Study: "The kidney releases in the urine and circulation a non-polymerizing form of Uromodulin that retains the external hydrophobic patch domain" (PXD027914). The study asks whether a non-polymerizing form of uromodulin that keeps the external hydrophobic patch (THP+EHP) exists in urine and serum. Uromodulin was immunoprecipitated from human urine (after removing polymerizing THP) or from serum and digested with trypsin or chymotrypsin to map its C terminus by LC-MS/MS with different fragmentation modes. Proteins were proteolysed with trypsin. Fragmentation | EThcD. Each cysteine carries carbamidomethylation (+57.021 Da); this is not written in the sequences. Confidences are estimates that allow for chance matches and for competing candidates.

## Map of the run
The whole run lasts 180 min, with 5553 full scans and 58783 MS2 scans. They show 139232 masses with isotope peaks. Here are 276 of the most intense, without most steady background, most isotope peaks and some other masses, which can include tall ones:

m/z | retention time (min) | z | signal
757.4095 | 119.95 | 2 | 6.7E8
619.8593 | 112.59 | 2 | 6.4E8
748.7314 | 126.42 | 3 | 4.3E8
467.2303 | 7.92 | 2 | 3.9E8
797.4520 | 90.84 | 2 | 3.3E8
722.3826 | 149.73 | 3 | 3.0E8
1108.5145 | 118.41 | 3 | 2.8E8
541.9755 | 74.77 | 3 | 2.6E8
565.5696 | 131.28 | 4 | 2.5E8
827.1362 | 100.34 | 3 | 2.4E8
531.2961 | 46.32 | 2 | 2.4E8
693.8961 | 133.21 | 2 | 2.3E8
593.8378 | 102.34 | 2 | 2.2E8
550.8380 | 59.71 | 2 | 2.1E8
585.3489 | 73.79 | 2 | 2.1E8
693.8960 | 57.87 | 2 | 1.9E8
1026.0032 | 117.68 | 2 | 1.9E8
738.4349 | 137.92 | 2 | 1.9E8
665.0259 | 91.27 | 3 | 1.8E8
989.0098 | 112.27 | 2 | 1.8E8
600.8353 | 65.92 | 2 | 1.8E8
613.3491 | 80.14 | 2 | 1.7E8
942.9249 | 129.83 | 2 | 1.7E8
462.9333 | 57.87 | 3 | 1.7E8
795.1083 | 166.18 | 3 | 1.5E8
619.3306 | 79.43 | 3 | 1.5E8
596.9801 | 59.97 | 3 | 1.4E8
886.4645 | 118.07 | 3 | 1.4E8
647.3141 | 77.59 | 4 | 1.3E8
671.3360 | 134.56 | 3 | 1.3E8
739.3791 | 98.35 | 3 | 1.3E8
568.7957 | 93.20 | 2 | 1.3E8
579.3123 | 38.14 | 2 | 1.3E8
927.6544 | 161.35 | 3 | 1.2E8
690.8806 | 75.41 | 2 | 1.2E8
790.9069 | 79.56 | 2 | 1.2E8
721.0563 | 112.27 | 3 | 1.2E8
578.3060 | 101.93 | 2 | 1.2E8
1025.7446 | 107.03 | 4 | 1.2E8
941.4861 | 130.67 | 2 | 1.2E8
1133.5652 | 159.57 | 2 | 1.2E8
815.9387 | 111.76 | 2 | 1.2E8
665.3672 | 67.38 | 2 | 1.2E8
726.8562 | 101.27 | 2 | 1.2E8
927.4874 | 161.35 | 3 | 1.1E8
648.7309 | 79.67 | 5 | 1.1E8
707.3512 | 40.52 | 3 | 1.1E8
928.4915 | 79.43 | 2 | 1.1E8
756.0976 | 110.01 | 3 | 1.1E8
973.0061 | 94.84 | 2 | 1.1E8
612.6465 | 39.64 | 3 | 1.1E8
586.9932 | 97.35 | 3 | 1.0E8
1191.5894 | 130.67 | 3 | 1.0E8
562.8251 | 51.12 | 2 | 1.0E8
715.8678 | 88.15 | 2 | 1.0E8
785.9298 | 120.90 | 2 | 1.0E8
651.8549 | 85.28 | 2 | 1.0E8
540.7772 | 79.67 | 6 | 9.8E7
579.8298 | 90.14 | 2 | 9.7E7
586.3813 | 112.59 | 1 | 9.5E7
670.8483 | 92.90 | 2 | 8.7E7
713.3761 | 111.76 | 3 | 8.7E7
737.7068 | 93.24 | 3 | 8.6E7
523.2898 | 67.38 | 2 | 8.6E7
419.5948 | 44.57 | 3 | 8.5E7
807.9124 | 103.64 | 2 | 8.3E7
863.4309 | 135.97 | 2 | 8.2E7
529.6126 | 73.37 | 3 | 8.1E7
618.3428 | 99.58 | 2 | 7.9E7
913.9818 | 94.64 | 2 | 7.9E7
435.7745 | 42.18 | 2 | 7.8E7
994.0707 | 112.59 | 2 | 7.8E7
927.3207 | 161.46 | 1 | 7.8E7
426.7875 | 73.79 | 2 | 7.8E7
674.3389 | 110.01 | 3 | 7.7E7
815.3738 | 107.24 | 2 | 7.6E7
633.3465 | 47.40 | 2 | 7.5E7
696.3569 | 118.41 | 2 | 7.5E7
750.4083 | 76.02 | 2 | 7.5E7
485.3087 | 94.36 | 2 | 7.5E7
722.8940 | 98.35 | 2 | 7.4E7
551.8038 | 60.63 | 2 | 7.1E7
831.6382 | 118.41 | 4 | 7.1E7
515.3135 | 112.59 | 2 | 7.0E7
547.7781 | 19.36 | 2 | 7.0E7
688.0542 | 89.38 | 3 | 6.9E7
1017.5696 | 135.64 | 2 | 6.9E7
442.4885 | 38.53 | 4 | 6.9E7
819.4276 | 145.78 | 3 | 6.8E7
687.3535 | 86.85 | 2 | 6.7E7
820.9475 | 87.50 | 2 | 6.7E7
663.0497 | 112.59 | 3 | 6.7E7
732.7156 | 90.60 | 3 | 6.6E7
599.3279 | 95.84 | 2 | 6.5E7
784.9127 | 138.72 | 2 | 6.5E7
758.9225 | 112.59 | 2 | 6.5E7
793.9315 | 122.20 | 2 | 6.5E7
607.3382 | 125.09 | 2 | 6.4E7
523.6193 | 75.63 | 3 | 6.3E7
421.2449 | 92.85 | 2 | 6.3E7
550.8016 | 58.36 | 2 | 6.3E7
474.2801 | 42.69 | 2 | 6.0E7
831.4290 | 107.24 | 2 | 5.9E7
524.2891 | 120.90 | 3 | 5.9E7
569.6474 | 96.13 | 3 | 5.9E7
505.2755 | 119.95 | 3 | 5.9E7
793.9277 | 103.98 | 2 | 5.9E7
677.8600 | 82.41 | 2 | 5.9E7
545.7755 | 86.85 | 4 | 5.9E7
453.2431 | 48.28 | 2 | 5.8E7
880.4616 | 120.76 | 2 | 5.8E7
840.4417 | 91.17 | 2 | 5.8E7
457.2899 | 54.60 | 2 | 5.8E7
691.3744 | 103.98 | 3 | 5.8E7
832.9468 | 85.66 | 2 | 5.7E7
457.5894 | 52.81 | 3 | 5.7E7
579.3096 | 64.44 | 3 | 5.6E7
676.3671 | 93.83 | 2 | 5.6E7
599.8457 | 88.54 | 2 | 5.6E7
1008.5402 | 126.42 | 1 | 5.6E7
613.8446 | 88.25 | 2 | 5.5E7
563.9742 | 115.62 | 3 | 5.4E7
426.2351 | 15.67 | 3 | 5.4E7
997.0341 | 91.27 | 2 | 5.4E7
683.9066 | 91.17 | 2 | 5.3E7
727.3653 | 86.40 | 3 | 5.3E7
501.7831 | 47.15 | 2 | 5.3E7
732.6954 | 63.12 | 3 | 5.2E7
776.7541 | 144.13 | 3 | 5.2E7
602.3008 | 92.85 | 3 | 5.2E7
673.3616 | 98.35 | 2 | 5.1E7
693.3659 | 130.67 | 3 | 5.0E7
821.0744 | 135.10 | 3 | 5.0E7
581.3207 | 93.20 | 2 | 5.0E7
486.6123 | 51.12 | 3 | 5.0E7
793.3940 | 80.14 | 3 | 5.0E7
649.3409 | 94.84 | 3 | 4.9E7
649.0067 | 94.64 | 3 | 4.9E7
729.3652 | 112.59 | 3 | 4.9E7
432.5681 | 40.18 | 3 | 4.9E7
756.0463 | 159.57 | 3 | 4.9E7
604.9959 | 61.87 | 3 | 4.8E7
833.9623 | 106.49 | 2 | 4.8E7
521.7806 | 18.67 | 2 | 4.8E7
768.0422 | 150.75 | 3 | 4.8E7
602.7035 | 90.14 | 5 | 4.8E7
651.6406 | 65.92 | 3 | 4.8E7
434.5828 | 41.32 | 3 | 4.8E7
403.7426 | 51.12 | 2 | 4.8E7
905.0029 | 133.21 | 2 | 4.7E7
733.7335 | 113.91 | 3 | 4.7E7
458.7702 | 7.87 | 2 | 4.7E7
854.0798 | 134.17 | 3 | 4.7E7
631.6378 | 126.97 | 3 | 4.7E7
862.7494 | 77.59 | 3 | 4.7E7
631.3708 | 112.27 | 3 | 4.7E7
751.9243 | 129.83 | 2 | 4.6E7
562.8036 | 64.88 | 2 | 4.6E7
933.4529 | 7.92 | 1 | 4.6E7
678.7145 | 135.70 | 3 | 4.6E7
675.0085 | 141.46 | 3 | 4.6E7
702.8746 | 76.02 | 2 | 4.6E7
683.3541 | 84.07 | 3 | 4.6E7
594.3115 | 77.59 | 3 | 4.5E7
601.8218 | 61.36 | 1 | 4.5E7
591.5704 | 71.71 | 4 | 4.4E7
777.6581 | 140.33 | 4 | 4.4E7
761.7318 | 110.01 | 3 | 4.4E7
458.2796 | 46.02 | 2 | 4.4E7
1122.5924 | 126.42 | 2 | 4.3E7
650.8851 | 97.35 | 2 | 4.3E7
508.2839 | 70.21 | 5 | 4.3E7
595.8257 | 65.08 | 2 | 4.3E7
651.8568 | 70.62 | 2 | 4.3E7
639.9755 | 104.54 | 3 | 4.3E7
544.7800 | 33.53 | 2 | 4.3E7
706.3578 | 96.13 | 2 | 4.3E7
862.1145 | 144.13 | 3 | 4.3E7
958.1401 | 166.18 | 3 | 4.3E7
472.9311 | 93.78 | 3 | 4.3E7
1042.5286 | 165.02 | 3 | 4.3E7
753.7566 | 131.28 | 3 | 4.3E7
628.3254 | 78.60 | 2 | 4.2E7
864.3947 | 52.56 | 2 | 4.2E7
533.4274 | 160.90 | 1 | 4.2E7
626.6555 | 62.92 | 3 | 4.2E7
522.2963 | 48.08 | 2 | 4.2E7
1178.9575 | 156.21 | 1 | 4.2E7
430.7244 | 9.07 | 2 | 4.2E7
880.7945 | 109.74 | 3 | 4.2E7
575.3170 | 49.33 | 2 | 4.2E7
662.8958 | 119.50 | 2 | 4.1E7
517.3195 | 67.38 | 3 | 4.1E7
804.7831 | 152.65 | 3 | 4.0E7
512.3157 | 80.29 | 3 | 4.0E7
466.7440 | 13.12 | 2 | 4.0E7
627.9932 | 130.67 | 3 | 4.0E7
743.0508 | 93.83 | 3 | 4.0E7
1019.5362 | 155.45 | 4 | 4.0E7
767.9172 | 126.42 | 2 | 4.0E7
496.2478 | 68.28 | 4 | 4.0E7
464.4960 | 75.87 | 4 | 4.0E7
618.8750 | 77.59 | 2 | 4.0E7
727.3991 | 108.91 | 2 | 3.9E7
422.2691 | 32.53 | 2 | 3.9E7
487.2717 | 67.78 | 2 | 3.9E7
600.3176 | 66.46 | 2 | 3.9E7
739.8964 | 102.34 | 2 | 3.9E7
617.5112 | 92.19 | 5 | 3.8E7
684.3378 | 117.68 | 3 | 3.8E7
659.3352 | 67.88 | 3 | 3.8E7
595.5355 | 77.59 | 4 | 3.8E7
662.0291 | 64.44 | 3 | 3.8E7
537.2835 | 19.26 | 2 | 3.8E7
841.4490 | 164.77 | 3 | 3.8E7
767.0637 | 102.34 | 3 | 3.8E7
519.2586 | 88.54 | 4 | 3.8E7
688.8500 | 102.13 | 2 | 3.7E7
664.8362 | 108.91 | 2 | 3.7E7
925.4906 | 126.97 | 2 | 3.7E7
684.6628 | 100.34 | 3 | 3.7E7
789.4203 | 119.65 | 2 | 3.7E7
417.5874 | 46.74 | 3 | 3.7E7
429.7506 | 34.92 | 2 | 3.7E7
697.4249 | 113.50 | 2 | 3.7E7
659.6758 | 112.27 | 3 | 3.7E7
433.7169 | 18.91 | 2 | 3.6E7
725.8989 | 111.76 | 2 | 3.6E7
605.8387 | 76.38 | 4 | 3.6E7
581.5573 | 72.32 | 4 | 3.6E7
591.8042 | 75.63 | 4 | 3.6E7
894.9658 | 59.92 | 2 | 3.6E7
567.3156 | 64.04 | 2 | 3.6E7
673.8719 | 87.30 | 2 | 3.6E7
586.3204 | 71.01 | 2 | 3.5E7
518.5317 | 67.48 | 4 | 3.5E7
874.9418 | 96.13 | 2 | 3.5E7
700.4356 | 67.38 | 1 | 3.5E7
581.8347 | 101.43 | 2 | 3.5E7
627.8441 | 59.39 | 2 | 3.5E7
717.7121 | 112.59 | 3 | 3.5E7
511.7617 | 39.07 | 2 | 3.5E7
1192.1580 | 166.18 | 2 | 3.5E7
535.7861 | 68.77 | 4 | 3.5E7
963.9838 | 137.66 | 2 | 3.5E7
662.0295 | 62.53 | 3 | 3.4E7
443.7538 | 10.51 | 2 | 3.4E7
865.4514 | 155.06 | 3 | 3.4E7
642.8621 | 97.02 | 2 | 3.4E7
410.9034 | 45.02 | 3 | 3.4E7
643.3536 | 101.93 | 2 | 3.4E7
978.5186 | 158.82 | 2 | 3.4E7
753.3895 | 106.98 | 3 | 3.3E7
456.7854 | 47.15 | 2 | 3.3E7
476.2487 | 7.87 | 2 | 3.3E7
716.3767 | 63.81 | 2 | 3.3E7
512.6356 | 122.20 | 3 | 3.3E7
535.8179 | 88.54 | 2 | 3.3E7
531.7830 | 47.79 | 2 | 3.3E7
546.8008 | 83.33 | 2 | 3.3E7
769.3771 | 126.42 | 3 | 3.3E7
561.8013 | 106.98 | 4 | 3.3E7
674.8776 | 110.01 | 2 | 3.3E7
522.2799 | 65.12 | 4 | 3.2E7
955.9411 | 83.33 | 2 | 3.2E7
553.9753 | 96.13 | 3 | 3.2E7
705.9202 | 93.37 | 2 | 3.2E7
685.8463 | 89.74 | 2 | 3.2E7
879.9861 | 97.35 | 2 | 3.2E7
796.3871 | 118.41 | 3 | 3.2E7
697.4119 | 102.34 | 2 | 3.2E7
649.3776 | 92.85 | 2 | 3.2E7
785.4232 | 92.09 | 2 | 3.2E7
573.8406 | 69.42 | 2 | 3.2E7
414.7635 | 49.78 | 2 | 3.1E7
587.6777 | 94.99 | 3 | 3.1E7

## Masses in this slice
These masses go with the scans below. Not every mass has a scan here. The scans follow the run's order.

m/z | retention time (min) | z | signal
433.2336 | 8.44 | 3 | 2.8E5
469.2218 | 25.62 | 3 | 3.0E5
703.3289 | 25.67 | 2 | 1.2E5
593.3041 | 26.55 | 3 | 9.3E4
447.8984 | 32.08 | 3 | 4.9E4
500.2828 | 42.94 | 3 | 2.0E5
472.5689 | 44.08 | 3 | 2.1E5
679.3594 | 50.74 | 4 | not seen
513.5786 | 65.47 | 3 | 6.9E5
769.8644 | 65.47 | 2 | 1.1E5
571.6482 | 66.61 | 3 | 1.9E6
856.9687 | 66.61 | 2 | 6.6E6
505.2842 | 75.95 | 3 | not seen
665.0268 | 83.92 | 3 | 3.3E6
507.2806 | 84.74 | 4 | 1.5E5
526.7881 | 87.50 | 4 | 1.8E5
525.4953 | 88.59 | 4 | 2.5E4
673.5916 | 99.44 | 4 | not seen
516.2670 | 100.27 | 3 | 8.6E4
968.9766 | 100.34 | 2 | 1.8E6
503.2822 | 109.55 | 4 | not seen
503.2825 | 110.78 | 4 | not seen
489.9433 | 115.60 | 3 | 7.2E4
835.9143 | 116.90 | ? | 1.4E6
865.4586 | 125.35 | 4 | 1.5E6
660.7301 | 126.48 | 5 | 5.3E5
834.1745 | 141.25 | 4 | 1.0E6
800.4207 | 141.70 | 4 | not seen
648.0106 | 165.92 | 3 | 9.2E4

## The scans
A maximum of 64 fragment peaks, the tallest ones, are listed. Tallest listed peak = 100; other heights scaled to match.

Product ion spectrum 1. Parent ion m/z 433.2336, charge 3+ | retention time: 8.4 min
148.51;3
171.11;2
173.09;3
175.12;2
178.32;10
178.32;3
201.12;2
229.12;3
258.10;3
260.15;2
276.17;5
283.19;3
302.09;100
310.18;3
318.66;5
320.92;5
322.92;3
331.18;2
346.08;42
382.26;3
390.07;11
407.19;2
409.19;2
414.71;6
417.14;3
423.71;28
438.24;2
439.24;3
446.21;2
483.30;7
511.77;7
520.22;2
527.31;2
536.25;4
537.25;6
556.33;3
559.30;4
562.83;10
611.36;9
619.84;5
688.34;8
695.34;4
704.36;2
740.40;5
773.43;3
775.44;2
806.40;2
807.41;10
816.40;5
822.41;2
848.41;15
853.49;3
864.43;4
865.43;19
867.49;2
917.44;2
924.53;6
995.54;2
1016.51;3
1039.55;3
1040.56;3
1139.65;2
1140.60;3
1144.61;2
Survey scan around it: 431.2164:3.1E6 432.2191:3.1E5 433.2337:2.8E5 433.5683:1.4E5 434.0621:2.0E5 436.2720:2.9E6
Match: HKVTQEIADTR - 0.99
Peak identities: 175.12: y1; 260.15: z2; 276.17: y2; 283.19: c2; 382.26: c3; 446.21: z4; 483.30: c4; 511.77: b9++; 559.30: z5; 611.36: c5; 688.34: z6; 704.36: y6; 740.40: c6; 816.40: z7; 853.49: c7; 917.44: z8; 924.53: c8; 1016.51: z9; 1039.55: c9; 1040.56: c9 isotope; 1140.60: c10; 1144.61: z10

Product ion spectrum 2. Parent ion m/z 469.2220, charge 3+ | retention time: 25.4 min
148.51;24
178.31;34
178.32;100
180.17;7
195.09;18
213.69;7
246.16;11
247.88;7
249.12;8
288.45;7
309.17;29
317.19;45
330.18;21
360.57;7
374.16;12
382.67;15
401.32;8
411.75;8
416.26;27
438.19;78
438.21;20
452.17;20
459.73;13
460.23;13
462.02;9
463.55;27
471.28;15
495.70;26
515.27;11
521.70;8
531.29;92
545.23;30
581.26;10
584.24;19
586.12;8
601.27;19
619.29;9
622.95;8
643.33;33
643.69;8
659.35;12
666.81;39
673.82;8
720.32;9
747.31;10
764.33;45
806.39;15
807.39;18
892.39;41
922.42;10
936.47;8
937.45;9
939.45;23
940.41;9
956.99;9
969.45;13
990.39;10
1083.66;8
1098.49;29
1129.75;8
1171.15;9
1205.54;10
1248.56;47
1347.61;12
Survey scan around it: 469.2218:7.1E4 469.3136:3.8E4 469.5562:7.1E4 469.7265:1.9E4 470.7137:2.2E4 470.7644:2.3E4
Match: GHPEYYQDVAAR - 0.99
Peak identities: 195.09: b2; 246.16: y2; 309.17: c3; 317.19: y3; 330.18: y6++; 374.16: b6++; 382.67: c6++; 416.26: y4; 438.19: b7++; 438.21: c4; 463.55: parent-NH3+++; 495.70: b8++; 515.27: z5; 531.29: y5; 545.23: b9++; 584.24: b5; 601.27: c5; 643.33: z6; 659.35: y6; 666.81: z11++; 747.31: b6; 764.33: c6; 806.39: z7; 807.39: z7+H; 892.39: c7; 969.45: z8; 990.39: b8; 1098.49: z9; 1248.56: c11

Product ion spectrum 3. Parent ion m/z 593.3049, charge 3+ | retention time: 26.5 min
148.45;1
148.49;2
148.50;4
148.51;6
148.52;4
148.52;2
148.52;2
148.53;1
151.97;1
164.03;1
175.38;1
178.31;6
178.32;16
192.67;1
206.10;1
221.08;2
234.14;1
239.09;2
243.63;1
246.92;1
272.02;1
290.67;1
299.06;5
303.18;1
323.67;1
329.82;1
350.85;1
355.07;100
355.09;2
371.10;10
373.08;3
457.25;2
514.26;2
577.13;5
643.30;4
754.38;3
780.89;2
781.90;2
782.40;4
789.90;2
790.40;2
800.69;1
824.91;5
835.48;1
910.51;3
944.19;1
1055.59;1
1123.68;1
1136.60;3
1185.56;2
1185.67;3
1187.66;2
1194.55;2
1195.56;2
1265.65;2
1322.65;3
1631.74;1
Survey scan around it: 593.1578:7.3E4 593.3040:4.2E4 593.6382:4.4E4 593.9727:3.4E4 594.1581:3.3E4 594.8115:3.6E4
Match: AQAPEEEPEPVKAPASK - 0.90
Peak identities: 234.14: y2; 457.25: z5; 514.26: c5; 643.30: c6; 754.38: y14++; 780.89: y15-H2O++; 781.90: z15++; 782.40: z15++ isotope; 789.90: y15++; 790.40: y15++ isotope; 824.91: c16++; 910.51: z9; 1136.60: z11; 1194.55: c11; 1195.56: c11 isotope; 1265.65: z12; 1322.65: c12

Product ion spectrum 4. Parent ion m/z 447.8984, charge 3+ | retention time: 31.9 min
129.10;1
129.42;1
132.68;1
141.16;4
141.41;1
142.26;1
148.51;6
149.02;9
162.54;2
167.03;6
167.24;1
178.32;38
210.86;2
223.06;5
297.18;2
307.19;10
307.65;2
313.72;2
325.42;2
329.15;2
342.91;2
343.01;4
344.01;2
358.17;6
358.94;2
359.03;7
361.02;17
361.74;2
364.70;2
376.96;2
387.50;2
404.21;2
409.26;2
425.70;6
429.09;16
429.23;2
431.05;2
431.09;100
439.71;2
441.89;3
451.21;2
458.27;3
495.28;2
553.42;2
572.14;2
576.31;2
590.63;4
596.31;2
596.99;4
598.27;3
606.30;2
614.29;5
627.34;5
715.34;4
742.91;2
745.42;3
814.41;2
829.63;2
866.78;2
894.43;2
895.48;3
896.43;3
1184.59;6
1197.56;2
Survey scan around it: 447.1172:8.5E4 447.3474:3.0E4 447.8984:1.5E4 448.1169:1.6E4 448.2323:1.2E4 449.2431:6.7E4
Match: KNPTSVTFYER - 0.90
Peak identities: 307.65: y4++; 358.17: y5++; 364.70: b7++; 429.23: b8-H2O++; 441.89: parent-H2O+++; 451.21: z3; 458.27: c4; 598.27: z4; 614.29: y4; 627.34: b6; 715.34: y5; 745.42: c7; 814.41: y6; 1184.59: c10; 1197.56: z10

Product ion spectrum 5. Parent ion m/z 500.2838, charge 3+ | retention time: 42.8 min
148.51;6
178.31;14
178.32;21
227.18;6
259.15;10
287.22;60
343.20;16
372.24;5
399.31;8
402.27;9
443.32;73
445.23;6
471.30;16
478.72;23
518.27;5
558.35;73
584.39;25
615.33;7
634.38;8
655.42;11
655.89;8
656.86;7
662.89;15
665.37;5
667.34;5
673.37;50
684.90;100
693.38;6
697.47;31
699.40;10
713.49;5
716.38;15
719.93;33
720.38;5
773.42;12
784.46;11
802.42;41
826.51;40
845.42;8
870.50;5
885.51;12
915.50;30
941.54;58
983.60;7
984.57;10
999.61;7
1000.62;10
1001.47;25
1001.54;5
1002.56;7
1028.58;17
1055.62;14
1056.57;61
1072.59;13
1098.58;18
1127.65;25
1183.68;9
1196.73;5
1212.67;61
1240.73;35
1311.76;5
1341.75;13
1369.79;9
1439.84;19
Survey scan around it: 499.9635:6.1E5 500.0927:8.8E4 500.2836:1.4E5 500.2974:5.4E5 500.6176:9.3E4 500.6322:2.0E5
Match: LGITRPETLGQASR - 0.90
Peak identities: 402.27: c4; 445.23: z4; 518.27: y5; 615.33: z6; 655.42: c6; 656.86: z12++; 693.38: y13++; 716.38: z7; 784.46: c7; 845.42: z8; 885.51: c8; 1055.62: c10; 1098.58: z10; 1183.68: c11; 1341.75: c13

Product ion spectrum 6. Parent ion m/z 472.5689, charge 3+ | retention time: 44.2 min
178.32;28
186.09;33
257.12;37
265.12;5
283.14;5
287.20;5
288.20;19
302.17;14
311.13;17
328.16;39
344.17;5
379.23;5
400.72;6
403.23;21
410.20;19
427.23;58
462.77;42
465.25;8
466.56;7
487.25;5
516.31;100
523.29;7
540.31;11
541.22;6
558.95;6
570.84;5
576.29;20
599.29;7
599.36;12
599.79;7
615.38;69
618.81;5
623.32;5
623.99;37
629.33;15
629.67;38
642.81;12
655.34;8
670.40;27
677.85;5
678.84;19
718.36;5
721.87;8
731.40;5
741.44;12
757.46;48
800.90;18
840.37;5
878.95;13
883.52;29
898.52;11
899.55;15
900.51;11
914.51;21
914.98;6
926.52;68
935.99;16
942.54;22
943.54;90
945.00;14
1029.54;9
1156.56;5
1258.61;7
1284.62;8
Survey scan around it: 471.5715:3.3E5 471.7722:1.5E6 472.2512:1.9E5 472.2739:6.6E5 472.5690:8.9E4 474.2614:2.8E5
Match: YTGSDDALAPLHR - 0.90
Peak identities: 265.12: b2; 466.56: parent-H2O+++; 541.22: c5; 576.29: y11++; 618.81: z12++; 840.37: c8; 1258.61: c12
Probable second peptide in the scan: ANAAVIDLR/2 at m/z 471.77, with 186.09: b2; 257.12: b3; 288.20: y2; 328.16: b4; 403.23: y3; 427.23: b5; 516.31: y4; 540.31: b6; 615.38: y5; 655.34: b7; 757.46: y7

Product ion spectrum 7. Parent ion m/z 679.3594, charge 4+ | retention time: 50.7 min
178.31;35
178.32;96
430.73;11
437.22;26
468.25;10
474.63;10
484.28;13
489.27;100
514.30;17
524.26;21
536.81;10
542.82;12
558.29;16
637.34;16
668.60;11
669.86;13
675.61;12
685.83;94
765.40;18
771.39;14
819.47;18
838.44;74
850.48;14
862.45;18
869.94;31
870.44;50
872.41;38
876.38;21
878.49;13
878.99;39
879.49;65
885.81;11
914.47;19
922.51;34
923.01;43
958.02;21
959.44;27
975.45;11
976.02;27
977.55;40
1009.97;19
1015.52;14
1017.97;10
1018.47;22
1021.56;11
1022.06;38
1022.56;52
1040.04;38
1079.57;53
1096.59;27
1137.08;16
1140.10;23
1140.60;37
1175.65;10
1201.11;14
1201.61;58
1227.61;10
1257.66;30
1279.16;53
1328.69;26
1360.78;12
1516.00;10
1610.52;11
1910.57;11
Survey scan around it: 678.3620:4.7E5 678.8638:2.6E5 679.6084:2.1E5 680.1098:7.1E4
Match: NAHPSLQLVTPGIRPTGSAQDDQRR - 0.99
Peak identities: 437.22: c4; 489.27: c9++; 524.26: c5; 558.29: z4; 637.34: c6; 685.83: z12++; 765.40: c7; 838.44: z23+++; 850.48: c16++; 869.94: z16++; 870.44: z16++ isotope; 872.41: z7; 878.49: c8; 878.99: c17++; 879.49: c17++ isotope; 922.51: c18++; 923.01: c18++ isotope; 958.02: c19++; 959.44: z8; 975.45: y8; 976.02: z18++; 977.55: c9; 1022.06: c20++; 1022.56: c20++ isotope; 1040.04: z19++; 1079.57: c21++; 1096.59: z20++; 1137.08: c22++; 1140.10: z21++; 1140.60: z21++ isotope; 1175.65: c11; 1201.11: c23++; 1279.16: c24++

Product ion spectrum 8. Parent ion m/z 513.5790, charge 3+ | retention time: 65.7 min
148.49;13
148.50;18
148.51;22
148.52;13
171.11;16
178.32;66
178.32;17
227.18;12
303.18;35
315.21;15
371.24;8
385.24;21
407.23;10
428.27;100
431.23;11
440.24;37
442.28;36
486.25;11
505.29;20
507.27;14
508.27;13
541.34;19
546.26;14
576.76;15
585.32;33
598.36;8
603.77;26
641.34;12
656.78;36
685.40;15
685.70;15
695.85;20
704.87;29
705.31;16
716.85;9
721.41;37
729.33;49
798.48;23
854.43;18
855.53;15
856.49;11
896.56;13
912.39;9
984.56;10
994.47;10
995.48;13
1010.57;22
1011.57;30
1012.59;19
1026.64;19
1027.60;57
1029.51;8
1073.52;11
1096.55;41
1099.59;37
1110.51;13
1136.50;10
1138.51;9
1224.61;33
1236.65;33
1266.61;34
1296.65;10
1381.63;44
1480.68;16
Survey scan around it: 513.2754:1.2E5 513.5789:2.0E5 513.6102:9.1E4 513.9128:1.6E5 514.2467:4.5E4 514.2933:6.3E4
Match: LLCLFGCGGDRDR - 0.99
Peak identities: 227.18: b2; 431.23: z3+H; 546.26: z4+H; 576.76: y10++; 656.78: y11++; 705.31: z12++; 721.41: c6; 994.47: c9-H; 995.48: c9; 1110.51: c10; 1136.50: z10; 1266.61: c11; 1381.63: c12

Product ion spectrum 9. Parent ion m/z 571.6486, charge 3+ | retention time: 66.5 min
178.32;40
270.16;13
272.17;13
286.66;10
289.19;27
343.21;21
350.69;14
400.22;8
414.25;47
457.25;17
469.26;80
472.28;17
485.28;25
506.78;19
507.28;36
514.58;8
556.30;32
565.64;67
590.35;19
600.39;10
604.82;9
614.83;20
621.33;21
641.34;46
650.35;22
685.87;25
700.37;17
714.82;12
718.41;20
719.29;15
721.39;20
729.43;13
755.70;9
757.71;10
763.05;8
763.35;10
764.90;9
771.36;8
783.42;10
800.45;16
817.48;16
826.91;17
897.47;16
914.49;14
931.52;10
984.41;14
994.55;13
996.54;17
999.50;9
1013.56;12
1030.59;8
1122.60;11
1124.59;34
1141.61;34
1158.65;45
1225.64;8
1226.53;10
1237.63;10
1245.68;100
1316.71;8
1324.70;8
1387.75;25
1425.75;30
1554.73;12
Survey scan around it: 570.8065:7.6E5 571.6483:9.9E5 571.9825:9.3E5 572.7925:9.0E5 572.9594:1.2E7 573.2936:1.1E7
Match: TGITVTQVNVQSAAAPR - 0.99
Peak identities: 272.17: y2; 286.66: y6++; 289.19: c3; 343.21: y3; 350.69: y7++; 400.22: y8++; 414.25: y4; 457.25: y9++; 469.26: z5; 472.28: b5; 485.28: y5; 506.78: y10++; 556.30: z6; 565.64: parent-H2O+++; 590.35: c6; 621.33: y12++; 700.37: y7; 718.41: c7; 721.39: y14++; 783.42: z8; 800.45: b8; 817.48: c8; 897.47: z9; 914.49: b9; 931.52: c9; 994.55: y10-H2O; 996.54: z10; 1013.56: b10; 1030.59: c10; 1122.60: y11-H2O; 1124.59: z11; 1141.61: b11; 1158.65: c11; 1225.64: z12; 1245.68: c12; 1316.71: c13; 1324.70: z13; 1387.75: c14; 1425.75: z14

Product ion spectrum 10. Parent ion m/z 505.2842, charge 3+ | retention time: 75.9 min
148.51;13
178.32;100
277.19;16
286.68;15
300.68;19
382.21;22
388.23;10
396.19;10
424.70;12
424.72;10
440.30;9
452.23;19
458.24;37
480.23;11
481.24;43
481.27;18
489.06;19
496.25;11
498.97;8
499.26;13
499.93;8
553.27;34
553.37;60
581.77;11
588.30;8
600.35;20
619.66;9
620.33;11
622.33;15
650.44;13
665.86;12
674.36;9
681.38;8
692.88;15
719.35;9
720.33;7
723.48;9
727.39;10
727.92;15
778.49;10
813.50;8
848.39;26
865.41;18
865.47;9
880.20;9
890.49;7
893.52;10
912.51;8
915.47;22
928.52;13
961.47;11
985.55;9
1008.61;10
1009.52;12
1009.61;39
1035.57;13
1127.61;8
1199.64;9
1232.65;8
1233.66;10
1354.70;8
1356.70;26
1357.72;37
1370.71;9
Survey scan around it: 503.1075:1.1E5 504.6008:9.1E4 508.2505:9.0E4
Match: RDVAYDAGLPVPLK - 0.99
Peak identities: 277.19: y5++; 388.23: c3; 396.19: b7++; 424.70: b8++; 440.30: z4; 481.24: b9++; 553.37: y5; 622.33: c5; 650.44: z6; 692.88: c13++; 720.33: b6; 723.48: y7; 778.49: z8; 848.39: b8; 865.41: c8; 893.52: z9; 961.47: b9; 1127.61: z11

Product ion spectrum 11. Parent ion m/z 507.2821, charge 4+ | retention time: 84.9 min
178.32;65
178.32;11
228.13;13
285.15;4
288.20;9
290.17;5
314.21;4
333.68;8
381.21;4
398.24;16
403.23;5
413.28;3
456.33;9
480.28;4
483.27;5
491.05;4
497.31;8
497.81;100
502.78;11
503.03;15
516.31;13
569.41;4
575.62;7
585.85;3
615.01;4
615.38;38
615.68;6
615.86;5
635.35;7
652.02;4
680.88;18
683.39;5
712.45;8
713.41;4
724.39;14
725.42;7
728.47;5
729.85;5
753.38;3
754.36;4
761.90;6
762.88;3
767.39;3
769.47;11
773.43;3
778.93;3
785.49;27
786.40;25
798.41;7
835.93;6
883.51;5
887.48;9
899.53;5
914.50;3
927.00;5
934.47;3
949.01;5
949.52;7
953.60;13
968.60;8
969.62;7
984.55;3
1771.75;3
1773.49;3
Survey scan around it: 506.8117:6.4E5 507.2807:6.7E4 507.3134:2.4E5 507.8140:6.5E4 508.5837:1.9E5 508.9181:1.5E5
Match: VHTQLSDEM[+15.9949]IRDIVLLK - 0.99
Peak identities: 290.17: b5++; 333.68: b6++; 456.33: z4; 483.27: c4; 502.78: parent-H2O++++; 503.03: parent-NH3++++; 569.41: z5; 680.88: y11++; 683.39: c6; 724.39: y12++; 729.85: c12++; 786.40: c13++; 798.41: c7; 835.93: c14++; 887.48: z15++; 949.01: c16++; 949.52: c16++ isotope
Probable second peptide in the scan: LNGIVLDLR/2 at m/z 506.81, with 228.13: b2; 285.15: b3; 288.20: y2; 398.24: b4; 403.23: y3; 497.31: b5; 516.31: y4; 615.38: y5; 725.42: b7; 728.47: y6; 785.49: y7; 899.53: y8

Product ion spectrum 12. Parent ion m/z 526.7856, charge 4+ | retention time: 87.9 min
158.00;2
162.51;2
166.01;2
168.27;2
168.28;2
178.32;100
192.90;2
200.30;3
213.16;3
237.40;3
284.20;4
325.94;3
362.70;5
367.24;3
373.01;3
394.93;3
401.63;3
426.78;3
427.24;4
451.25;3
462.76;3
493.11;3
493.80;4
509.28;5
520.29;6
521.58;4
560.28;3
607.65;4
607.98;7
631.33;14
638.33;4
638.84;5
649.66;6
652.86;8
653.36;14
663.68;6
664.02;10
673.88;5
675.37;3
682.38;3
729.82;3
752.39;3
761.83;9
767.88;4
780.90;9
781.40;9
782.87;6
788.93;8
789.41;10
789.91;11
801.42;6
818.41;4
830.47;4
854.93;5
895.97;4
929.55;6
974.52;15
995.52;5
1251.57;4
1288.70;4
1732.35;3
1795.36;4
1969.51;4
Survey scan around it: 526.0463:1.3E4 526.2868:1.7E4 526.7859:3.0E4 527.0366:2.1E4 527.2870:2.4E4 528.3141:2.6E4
Match: VLAPGFIDVHTHDDTVVIR - 0.99
Peak identities: 213.16: b2; 284.20: b3; 607.65: y16+++; 607.98: y16+++ isotope; 631.33: y17+++; 638.33: z11++; 638.84: z11++ isotope; 652.86: c12++; 663.68: z18+++; 664.02: z18+++ isotope; 752.39: z13++; 767.88: c14++; 801.42: z7; 818.41: c15++; 830.47: c8; 929.55: c9

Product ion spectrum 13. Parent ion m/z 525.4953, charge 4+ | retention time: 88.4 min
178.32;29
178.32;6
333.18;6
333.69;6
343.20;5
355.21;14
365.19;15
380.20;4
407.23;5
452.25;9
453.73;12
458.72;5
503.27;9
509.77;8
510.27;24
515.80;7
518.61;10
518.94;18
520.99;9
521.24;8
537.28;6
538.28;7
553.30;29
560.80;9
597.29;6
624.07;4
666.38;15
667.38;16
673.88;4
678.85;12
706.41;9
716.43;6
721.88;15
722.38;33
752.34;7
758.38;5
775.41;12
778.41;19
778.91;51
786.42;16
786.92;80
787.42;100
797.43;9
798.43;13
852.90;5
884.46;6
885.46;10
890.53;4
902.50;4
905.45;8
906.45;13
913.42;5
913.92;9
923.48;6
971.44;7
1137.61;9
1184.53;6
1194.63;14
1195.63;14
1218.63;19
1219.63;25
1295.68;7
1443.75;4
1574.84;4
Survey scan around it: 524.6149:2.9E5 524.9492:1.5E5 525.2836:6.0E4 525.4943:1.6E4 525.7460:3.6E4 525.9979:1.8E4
Match: EQHTQEWLDAFTEATHR - 0.90
Peak identities: 458.72: z8++; 520.99: parent-H2O++++; 521.24: parent-NH3++++; 597.29: z5; 752.34: c12++; 852.90: y14++; 913.42: z15++; 913.92: z15++ isotope; 971.44: c16++; 1184.53: c9
Probable second peptide in the scan: ISHLGYSFITGTFK/3 at m/z 524.28, with 452.25: y4; 553.30: y5; 666.38: y6; 758.38: b7; 905.45: b8

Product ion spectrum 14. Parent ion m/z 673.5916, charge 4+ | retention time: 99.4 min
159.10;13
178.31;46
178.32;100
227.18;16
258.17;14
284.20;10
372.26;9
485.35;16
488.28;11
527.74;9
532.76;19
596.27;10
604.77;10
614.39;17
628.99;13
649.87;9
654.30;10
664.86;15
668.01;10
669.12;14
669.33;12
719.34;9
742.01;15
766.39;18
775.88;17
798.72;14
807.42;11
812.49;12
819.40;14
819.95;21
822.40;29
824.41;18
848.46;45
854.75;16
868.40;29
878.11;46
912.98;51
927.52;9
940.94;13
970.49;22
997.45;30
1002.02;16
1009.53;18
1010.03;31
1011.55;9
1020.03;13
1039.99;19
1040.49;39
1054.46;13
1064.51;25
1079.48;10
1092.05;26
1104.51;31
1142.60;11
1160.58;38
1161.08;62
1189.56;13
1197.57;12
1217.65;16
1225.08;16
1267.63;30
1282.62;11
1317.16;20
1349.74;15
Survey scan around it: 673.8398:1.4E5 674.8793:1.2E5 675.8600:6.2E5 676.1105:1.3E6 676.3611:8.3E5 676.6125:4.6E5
Match: IIAGLETPDAGSIVFHGEDVSGHDVR - 0.99
Peak identities: 159.10: z1; 227.18: b2; 258.17: z2; 372.26: c4; 485.35: c5; 527.74: z10++; 596.27: z11++; 614.39: c6; 654.30: z6; 669.33: parent-NH3++++; 719.34: z13++; 742.01: y21+++; 775.88: z14++; 798.72: y23+++; 812.49: c8; 819.40: z15++; 819.95: c16++; 822.40: y24+++; 848.46: c17++; 854.75: z25+++; 868.40: z8; 912.98: c18++; 927.52: c9; 940.94: z18++; 970.49: c19++; 997.45: z9; 1020.03: c20++; 1039.99: z20++; 1040.49: z20++ isotope; 1054.46: z10; 1092.05: c22++; 1104.51: z21++; 1142.60: c12; 1160.58: c23++; 1161.08: c23++ isotope; 1189.56: z23++; 1197.57: y23++; 1225.08: z24++; 1267.63: c25++

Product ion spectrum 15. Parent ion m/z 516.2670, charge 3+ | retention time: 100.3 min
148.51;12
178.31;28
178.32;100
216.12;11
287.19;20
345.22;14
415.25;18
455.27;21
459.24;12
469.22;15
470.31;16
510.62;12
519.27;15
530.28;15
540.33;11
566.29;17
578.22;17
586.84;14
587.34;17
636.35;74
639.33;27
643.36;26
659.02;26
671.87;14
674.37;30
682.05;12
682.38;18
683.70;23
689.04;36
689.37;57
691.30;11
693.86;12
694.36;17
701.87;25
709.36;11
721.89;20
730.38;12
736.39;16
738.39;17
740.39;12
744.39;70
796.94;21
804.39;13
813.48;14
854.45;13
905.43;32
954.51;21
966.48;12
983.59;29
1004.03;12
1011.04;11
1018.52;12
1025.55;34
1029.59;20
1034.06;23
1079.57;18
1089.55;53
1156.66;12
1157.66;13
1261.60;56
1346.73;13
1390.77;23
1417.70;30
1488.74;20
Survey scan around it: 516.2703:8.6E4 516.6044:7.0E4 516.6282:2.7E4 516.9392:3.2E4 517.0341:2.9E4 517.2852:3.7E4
Match: SGDDWLLTLADGRK - 0.99
Peak identities: 287.19: z2; 345.22: z3+H; 459.24: z4; 530.28: z5; 578.22: c5; 586.84: y10++; 587.34: y10++ isotope; 636.35: z11++; 643.36: z6; 691.30: c6; 693.86: z12++; 694.36: z12++ isotope; 701.87: y12++; 709.36: c13++; 730.38: y13++; 804.39: c7; 905.43: c8; 1018.52: c9; 1089.55: c10; 1156.66: z10; 1157.66: z10+H; 1261.60: c12; 1417.70: c13

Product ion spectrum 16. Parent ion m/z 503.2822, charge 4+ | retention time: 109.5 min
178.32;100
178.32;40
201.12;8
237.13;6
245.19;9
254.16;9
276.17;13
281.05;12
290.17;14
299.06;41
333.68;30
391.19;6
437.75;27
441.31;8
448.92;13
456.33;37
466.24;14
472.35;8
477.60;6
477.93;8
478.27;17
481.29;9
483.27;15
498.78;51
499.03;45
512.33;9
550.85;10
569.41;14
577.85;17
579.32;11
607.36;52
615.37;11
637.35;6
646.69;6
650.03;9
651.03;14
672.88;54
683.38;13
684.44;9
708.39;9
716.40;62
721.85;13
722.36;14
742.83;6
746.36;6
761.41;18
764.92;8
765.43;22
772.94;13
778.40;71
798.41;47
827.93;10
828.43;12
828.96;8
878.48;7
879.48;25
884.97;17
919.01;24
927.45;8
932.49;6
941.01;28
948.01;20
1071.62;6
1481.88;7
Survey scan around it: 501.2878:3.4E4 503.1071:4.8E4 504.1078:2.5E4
Relative to scan 11, the neutral mass is about 16.00 Da lighter. The peaks in common include that scan's b5++, b6++, c4, c6, c7, z4 and z5. Moved by the same mass, divided by the ion's charge: scan 11's c12++ to 721.85, c13++ to 778.40, c14++ to 827.93, c16++ to 941.01, y11++ to 672.88.
Match: VHTQLSDEMIRDIVLLK - 0.99
Peak identities: 201.12: internal-LS; 237.13: b2; 245.19: z2+H; 254.16: c2; 290.17: b5++; 333.68: b6++; 391.19: b7++; 448.92: y11+++; 456.33: z4; 466.24: b4; 472.35: y4; 477.93: y12+++; 483.27: c4; 498.78: parent-H2O++++; 499.03: parent-NH3++++; 550.85: y9++; 569.41: z5; 579.32: b5; 607.36: z10++; 615.37: y10++; 672.88: y11++; 683.38: c6; 684.44: z6; 708.39: z12++; 716.40: y12++; 721.85: c12++; 722.36: c12++ isotope; 764.92: z13++; 772.94: y13++; 778.40: c13++; 798.41: c7; 827.93: c14++; 828.43: c14++ isotope; 828.96: z14++; 878.48: y15-H2O++; 879.48: z15++; 927.45: c8; 932.49: b16++; 941.01: c16++; 948.01: z16++

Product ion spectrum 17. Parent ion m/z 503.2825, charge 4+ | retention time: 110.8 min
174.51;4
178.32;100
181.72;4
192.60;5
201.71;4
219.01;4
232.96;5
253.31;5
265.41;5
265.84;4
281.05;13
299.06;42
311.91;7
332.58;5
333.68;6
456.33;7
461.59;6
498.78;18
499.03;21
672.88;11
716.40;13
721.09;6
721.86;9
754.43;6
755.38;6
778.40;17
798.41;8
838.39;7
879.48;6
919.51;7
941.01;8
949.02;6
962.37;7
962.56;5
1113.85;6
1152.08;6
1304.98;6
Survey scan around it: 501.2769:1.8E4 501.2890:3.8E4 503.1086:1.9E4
The same precursor as scan 16. Shared peaks include that scan's c7, c12++, c13++, c16++, y11++, y12++, z4 and z15++.
Match: VHTQLSDEMIRDIVLLK - 0.90
Peak identities: 333.68: b6++; 456.33: z4; 498.78: parent-H2O++++; 499.03: parent-NH3++++; 672.88: y11++; 716.40: y12++; 721.86: c12++; 778.40: c13++; 798.41: c7; 879.48: z15++; 941.01: c16++

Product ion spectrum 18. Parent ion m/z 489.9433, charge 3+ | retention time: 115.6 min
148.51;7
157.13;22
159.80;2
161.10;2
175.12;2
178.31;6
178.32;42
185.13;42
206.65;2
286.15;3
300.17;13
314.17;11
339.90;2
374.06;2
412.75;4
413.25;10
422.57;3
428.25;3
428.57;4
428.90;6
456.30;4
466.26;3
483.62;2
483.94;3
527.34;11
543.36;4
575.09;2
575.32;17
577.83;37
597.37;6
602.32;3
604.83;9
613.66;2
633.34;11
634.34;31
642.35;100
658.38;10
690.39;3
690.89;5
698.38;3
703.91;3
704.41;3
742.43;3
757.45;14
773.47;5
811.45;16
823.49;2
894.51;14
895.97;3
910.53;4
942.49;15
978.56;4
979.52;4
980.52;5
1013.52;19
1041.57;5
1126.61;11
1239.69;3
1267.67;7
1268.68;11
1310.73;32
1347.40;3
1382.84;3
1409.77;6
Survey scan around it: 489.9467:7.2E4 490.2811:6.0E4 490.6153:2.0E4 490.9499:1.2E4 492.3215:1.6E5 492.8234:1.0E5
Match: AIEPFHVMALLAR - 0.99
Peak identities: 157.13: a2; 175.12: y1; 185.13: b2; 314.17: b3; 428.25: c4; 428.57: y11+++; 456.30: z4; 466.26: y12+++; 483.94: parent-H2O+++; 527.34: z5; 543.36: y5; 575.32: c5; 577.83: y10++; 633.34: y11-H2O++; 634.34: z11++; 642.35: y11++; 658.38: z6; 757.45: z7; 773.47: y7; 811.45: c7; 894.51: z8; 910.53: y8; 942.49: c8; 1013.52: c9; 1041.57: z9; 1126.61: c10; 1239.69: c11; 1267.67: z11; 1268.68: z11+H; 1310.73: c12

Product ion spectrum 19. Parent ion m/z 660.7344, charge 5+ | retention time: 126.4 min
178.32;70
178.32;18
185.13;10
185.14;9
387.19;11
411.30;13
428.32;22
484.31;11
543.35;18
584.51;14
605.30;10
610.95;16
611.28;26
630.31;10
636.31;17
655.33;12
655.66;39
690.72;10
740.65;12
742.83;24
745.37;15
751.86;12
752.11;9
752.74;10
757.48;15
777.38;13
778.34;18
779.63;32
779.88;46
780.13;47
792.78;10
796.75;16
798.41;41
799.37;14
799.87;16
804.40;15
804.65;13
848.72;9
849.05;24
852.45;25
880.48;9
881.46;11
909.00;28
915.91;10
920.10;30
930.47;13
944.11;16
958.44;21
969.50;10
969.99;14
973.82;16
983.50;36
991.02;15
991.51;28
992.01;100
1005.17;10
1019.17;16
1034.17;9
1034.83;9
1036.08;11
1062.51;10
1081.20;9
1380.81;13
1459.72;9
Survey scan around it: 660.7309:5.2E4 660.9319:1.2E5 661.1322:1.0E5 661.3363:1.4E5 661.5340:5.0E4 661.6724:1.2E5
Match: ALLLDTIKVPSPDCYLRPEGMSWEEHSR - 0.45; alternatively ALLLDTLKVPSPDCYLRPEGMSWEEHSR - 0.45
These differ only by I and L, which have the same mass.
Peak identities (first sequence): 185.13: b2; 411.30: b4; 428.32: c4; 484.31: b9++; 543.35: c5; 690.72: c18+++; 740.65: z18+++; 742.83: z12++; 752.74: c20+++; 757.48: c7; 778.34: y19+++; 799.37: z13++; 799.87: z13++ isotope; 848.72: z21+++; 849.05: z21+++ isotope; 852.45: c15++; 909.00: c16++; 920.10: z23+++; 930.47: c24+++; 958.44: z24+++; 1019.17: c26+++; 1380.81: c13; 1459.72: c25++

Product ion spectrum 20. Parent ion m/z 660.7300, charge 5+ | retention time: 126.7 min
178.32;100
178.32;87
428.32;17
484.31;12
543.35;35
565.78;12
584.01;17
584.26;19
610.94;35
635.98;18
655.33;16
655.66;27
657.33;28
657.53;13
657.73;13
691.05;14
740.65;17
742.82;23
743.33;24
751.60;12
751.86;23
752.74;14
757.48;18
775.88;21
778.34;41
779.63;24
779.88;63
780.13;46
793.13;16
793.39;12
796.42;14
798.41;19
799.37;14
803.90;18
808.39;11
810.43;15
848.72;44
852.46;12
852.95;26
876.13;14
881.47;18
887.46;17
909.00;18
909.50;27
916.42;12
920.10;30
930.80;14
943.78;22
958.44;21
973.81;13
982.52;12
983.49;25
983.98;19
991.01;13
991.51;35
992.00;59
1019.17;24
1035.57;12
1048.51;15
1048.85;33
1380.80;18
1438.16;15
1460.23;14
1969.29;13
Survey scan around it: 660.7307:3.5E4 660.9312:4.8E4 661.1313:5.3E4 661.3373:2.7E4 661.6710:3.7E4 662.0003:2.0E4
Match: ALLLDTIKVPSPDCYLRPEGMSWEEHSR - 0.45; alternatively ALLLDTLKVPSPDCYLRPEGMSWEEHSR - 0.45
These differ only by I and L, which have the same mass.
Peak identities (first sequence): 428.32: c4; 484.31: b9++; 543.35: c5; 657.33: parent-NH3^5; 657.53: parent-NH3^5 isotope; 657.73: parent-NH3^5 2nd isotope; 740.65: z18+++; 742.82: z12++; 743.33: z12++ isotope; 752.74: c20+++; 757.48: c7; 778.34: y19+++; 796.42: c21+++; 799.37: z13++; 848.72: z21+++; 852.46: c15++; 887.46: c23+++; 909.00: c16++; 909.50: c16++ isotope; 920.10: z23+++; 958.44: z24+++; 1019.17: c26+++; 1035.57: c18++; 1380.80: c13

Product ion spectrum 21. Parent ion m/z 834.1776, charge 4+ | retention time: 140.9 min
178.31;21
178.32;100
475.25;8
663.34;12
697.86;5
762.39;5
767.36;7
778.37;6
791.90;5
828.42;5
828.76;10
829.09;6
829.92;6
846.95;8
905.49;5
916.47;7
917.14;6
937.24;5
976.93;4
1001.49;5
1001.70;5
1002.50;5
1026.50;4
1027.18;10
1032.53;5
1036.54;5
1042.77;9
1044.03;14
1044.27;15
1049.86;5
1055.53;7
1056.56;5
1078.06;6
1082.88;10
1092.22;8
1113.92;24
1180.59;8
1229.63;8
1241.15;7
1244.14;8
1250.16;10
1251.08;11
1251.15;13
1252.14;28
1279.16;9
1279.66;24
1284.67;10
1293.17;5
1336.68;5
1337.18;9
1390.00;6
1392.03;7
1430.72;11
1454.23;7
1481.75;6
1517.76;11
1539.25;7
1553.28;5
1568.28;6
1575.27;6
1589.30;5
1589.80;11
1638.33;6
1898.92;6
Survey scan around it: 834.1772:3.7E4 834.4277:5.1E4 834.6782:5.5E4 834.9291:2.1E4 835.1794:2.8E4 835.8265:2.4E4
Match: AVADTEYSVLNDVFTGPTLIAFSKDHPGAAAR - 0.90
Peak identities: 475.25: c5; 663.34: z7; 762.39: y22+++; 767.36: c7; 778.37: z8; 829.92: parent-NH3++++; 846.95: z17++; 905.49: y18++; 916.47: y26+++; 1049.86: z30+++; 1078.06: z21++; 1082.88: z31+++; 1180.59: c11; 1241.15: z24++; 1279.16: c24++; 1279.66: c24++ isotope; 1284.67: z25++; 1336.68: c25++; 1337.18: c25++ isotope; 1430.72: z27++; 1517.76: c29++; 1553.28: c30++

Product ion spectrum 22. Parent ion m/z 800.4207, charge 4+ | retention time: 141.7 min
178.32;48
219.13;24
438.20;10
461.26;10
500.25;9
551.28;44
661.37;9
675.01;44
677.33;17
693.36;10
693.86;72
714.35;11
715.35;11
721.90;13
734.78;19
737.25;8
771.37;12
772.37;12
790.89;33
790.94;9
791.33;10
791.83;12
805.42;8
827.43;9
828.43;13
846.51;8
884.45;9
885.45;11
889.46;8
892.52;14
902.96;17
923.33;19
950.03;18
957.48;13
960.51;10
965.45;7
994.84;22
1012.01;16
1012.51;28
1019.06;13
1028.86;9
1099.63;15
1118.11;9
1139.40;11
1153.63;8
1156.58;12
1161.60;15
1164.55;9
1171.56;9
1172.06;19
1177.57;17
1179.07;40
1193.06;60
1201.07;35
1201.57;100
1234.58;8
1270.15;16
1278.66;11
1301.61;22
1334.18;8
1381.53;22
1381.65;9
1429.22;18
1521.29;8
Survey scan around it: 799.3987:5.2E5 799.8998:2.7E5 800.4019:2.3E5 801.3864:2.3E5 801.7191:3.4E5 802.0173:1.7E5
Match: VTLLCGSGCAGAHDQVVALADALGAPVVHALR - 0.90
Peak identities: 661.37: c6; 805.42: c8; 846.51: z8; 892.52: z18++; 950.03: z19++; 965.45: c9; 994.84: z30+++; 1118.11: z23++; 1164.55: c12; 1177.57: c24++; 1270.15: z26++; 1301.61: c13; 1429.22: c29++; 1521.29: c31++

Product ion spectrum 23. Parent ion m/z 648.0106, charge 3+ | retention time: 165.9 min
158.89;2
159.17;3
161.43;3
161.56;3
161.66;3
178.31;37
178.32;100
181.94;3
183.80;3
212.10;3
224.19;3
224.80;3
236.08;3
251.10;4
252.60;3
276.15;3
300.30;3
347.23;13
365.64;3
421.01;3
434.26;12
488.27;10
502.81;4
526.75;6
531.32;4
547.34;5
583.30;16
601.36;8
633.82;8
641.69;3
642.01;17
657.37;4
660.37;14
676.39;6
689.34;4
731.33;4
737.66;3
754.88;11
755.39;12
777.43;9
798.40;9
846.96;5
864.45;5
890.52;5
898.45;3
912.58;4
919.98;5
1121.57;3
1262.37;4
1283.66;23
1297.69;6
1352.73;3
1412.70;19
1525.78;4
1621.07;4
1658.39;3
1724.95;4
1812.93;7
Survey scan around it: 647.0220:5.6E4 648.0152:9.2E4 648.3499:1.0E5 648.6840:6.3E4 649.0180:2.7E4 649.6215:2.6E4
Match: SYNFVDAAALLTELSTVK - 0.99
Peak identities: 251.10: b2; 347.23: y3; 434.26: y4; 531.32: z5; 547.34: y5; 642.01: parent-H2O+++; 657.37: y13-H2O++; 660.37: z6; 676.39: y6; 777.43: y7; 890.52: y8; 919.98: z17++; 1283.66: c12; 1412.70: c13; 1525.78: c14; 1812.93: c17

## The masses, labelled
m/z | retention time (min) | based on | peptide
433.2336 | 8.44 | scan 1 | HKVTQEIADTR
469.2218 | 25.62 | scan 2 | GHPEYYQDVAAR
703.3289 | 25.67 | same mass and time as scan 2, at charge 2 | GHPEYYQDVAAR
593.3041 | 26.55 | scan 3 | AQAPEEEPEPVKAPASK
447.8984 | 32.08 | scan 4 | KNPTSVTFYER
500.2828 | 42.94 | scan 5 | LGITRPETLGQASR
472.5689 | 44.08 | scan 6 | YTGSDDALAPLHR
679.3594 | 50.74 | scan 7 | NAHPSLQLVTPGIRPTGSAQDDQRR
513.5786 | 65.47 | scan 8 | LLCLFGCGGDRDR
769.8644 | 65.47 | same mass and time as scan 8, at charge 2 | LLCLFGCGGDRDR
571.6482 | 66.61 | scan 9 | TGITVTQVNVQSAAAPR
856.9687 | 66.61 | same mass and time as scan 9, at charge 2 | TGITVTQVNVQSAAAPR
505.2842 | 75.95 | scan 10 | RDVAYDAGLPVPLK
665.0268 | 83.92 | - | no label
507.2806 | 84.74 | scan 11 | VHTQLSDEM[+15.9949]IRDIVLLK
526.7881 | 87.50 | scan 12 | VLAPGFIDVHTHDDTVVIR
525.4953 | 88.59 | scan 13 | EQHTQEWLDAFTEATHR
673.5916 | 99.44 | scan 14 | IIAGLETPDAGSIVFHGEDVSGHDVR
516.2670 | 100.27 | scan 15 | SGDDWLLTLADGRK
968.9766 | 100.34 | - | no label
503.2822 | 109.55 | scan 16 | VHTQLSDEMIRDIVLLK
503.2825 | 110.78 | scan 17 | VHTQLSDEMIRDIVLLK
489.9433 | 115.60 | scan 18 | AIEPFHVMALLAR
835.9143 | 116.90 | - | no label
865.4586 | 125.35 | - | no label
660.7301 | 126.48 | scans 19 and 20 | ALLLDTIKVPSPDCYLRPEGMSWEEHSR (I or L uncertain)
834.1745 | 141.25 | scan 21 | AVADTEYSVLNDVFTGPTLIAFSKDHPGAAAR
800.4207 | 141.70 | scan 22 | VTLLCGSGCAGAHDQVVALADALGAPVVHALR
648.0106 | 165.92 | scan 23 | SYNFVDAAALLTELSTVK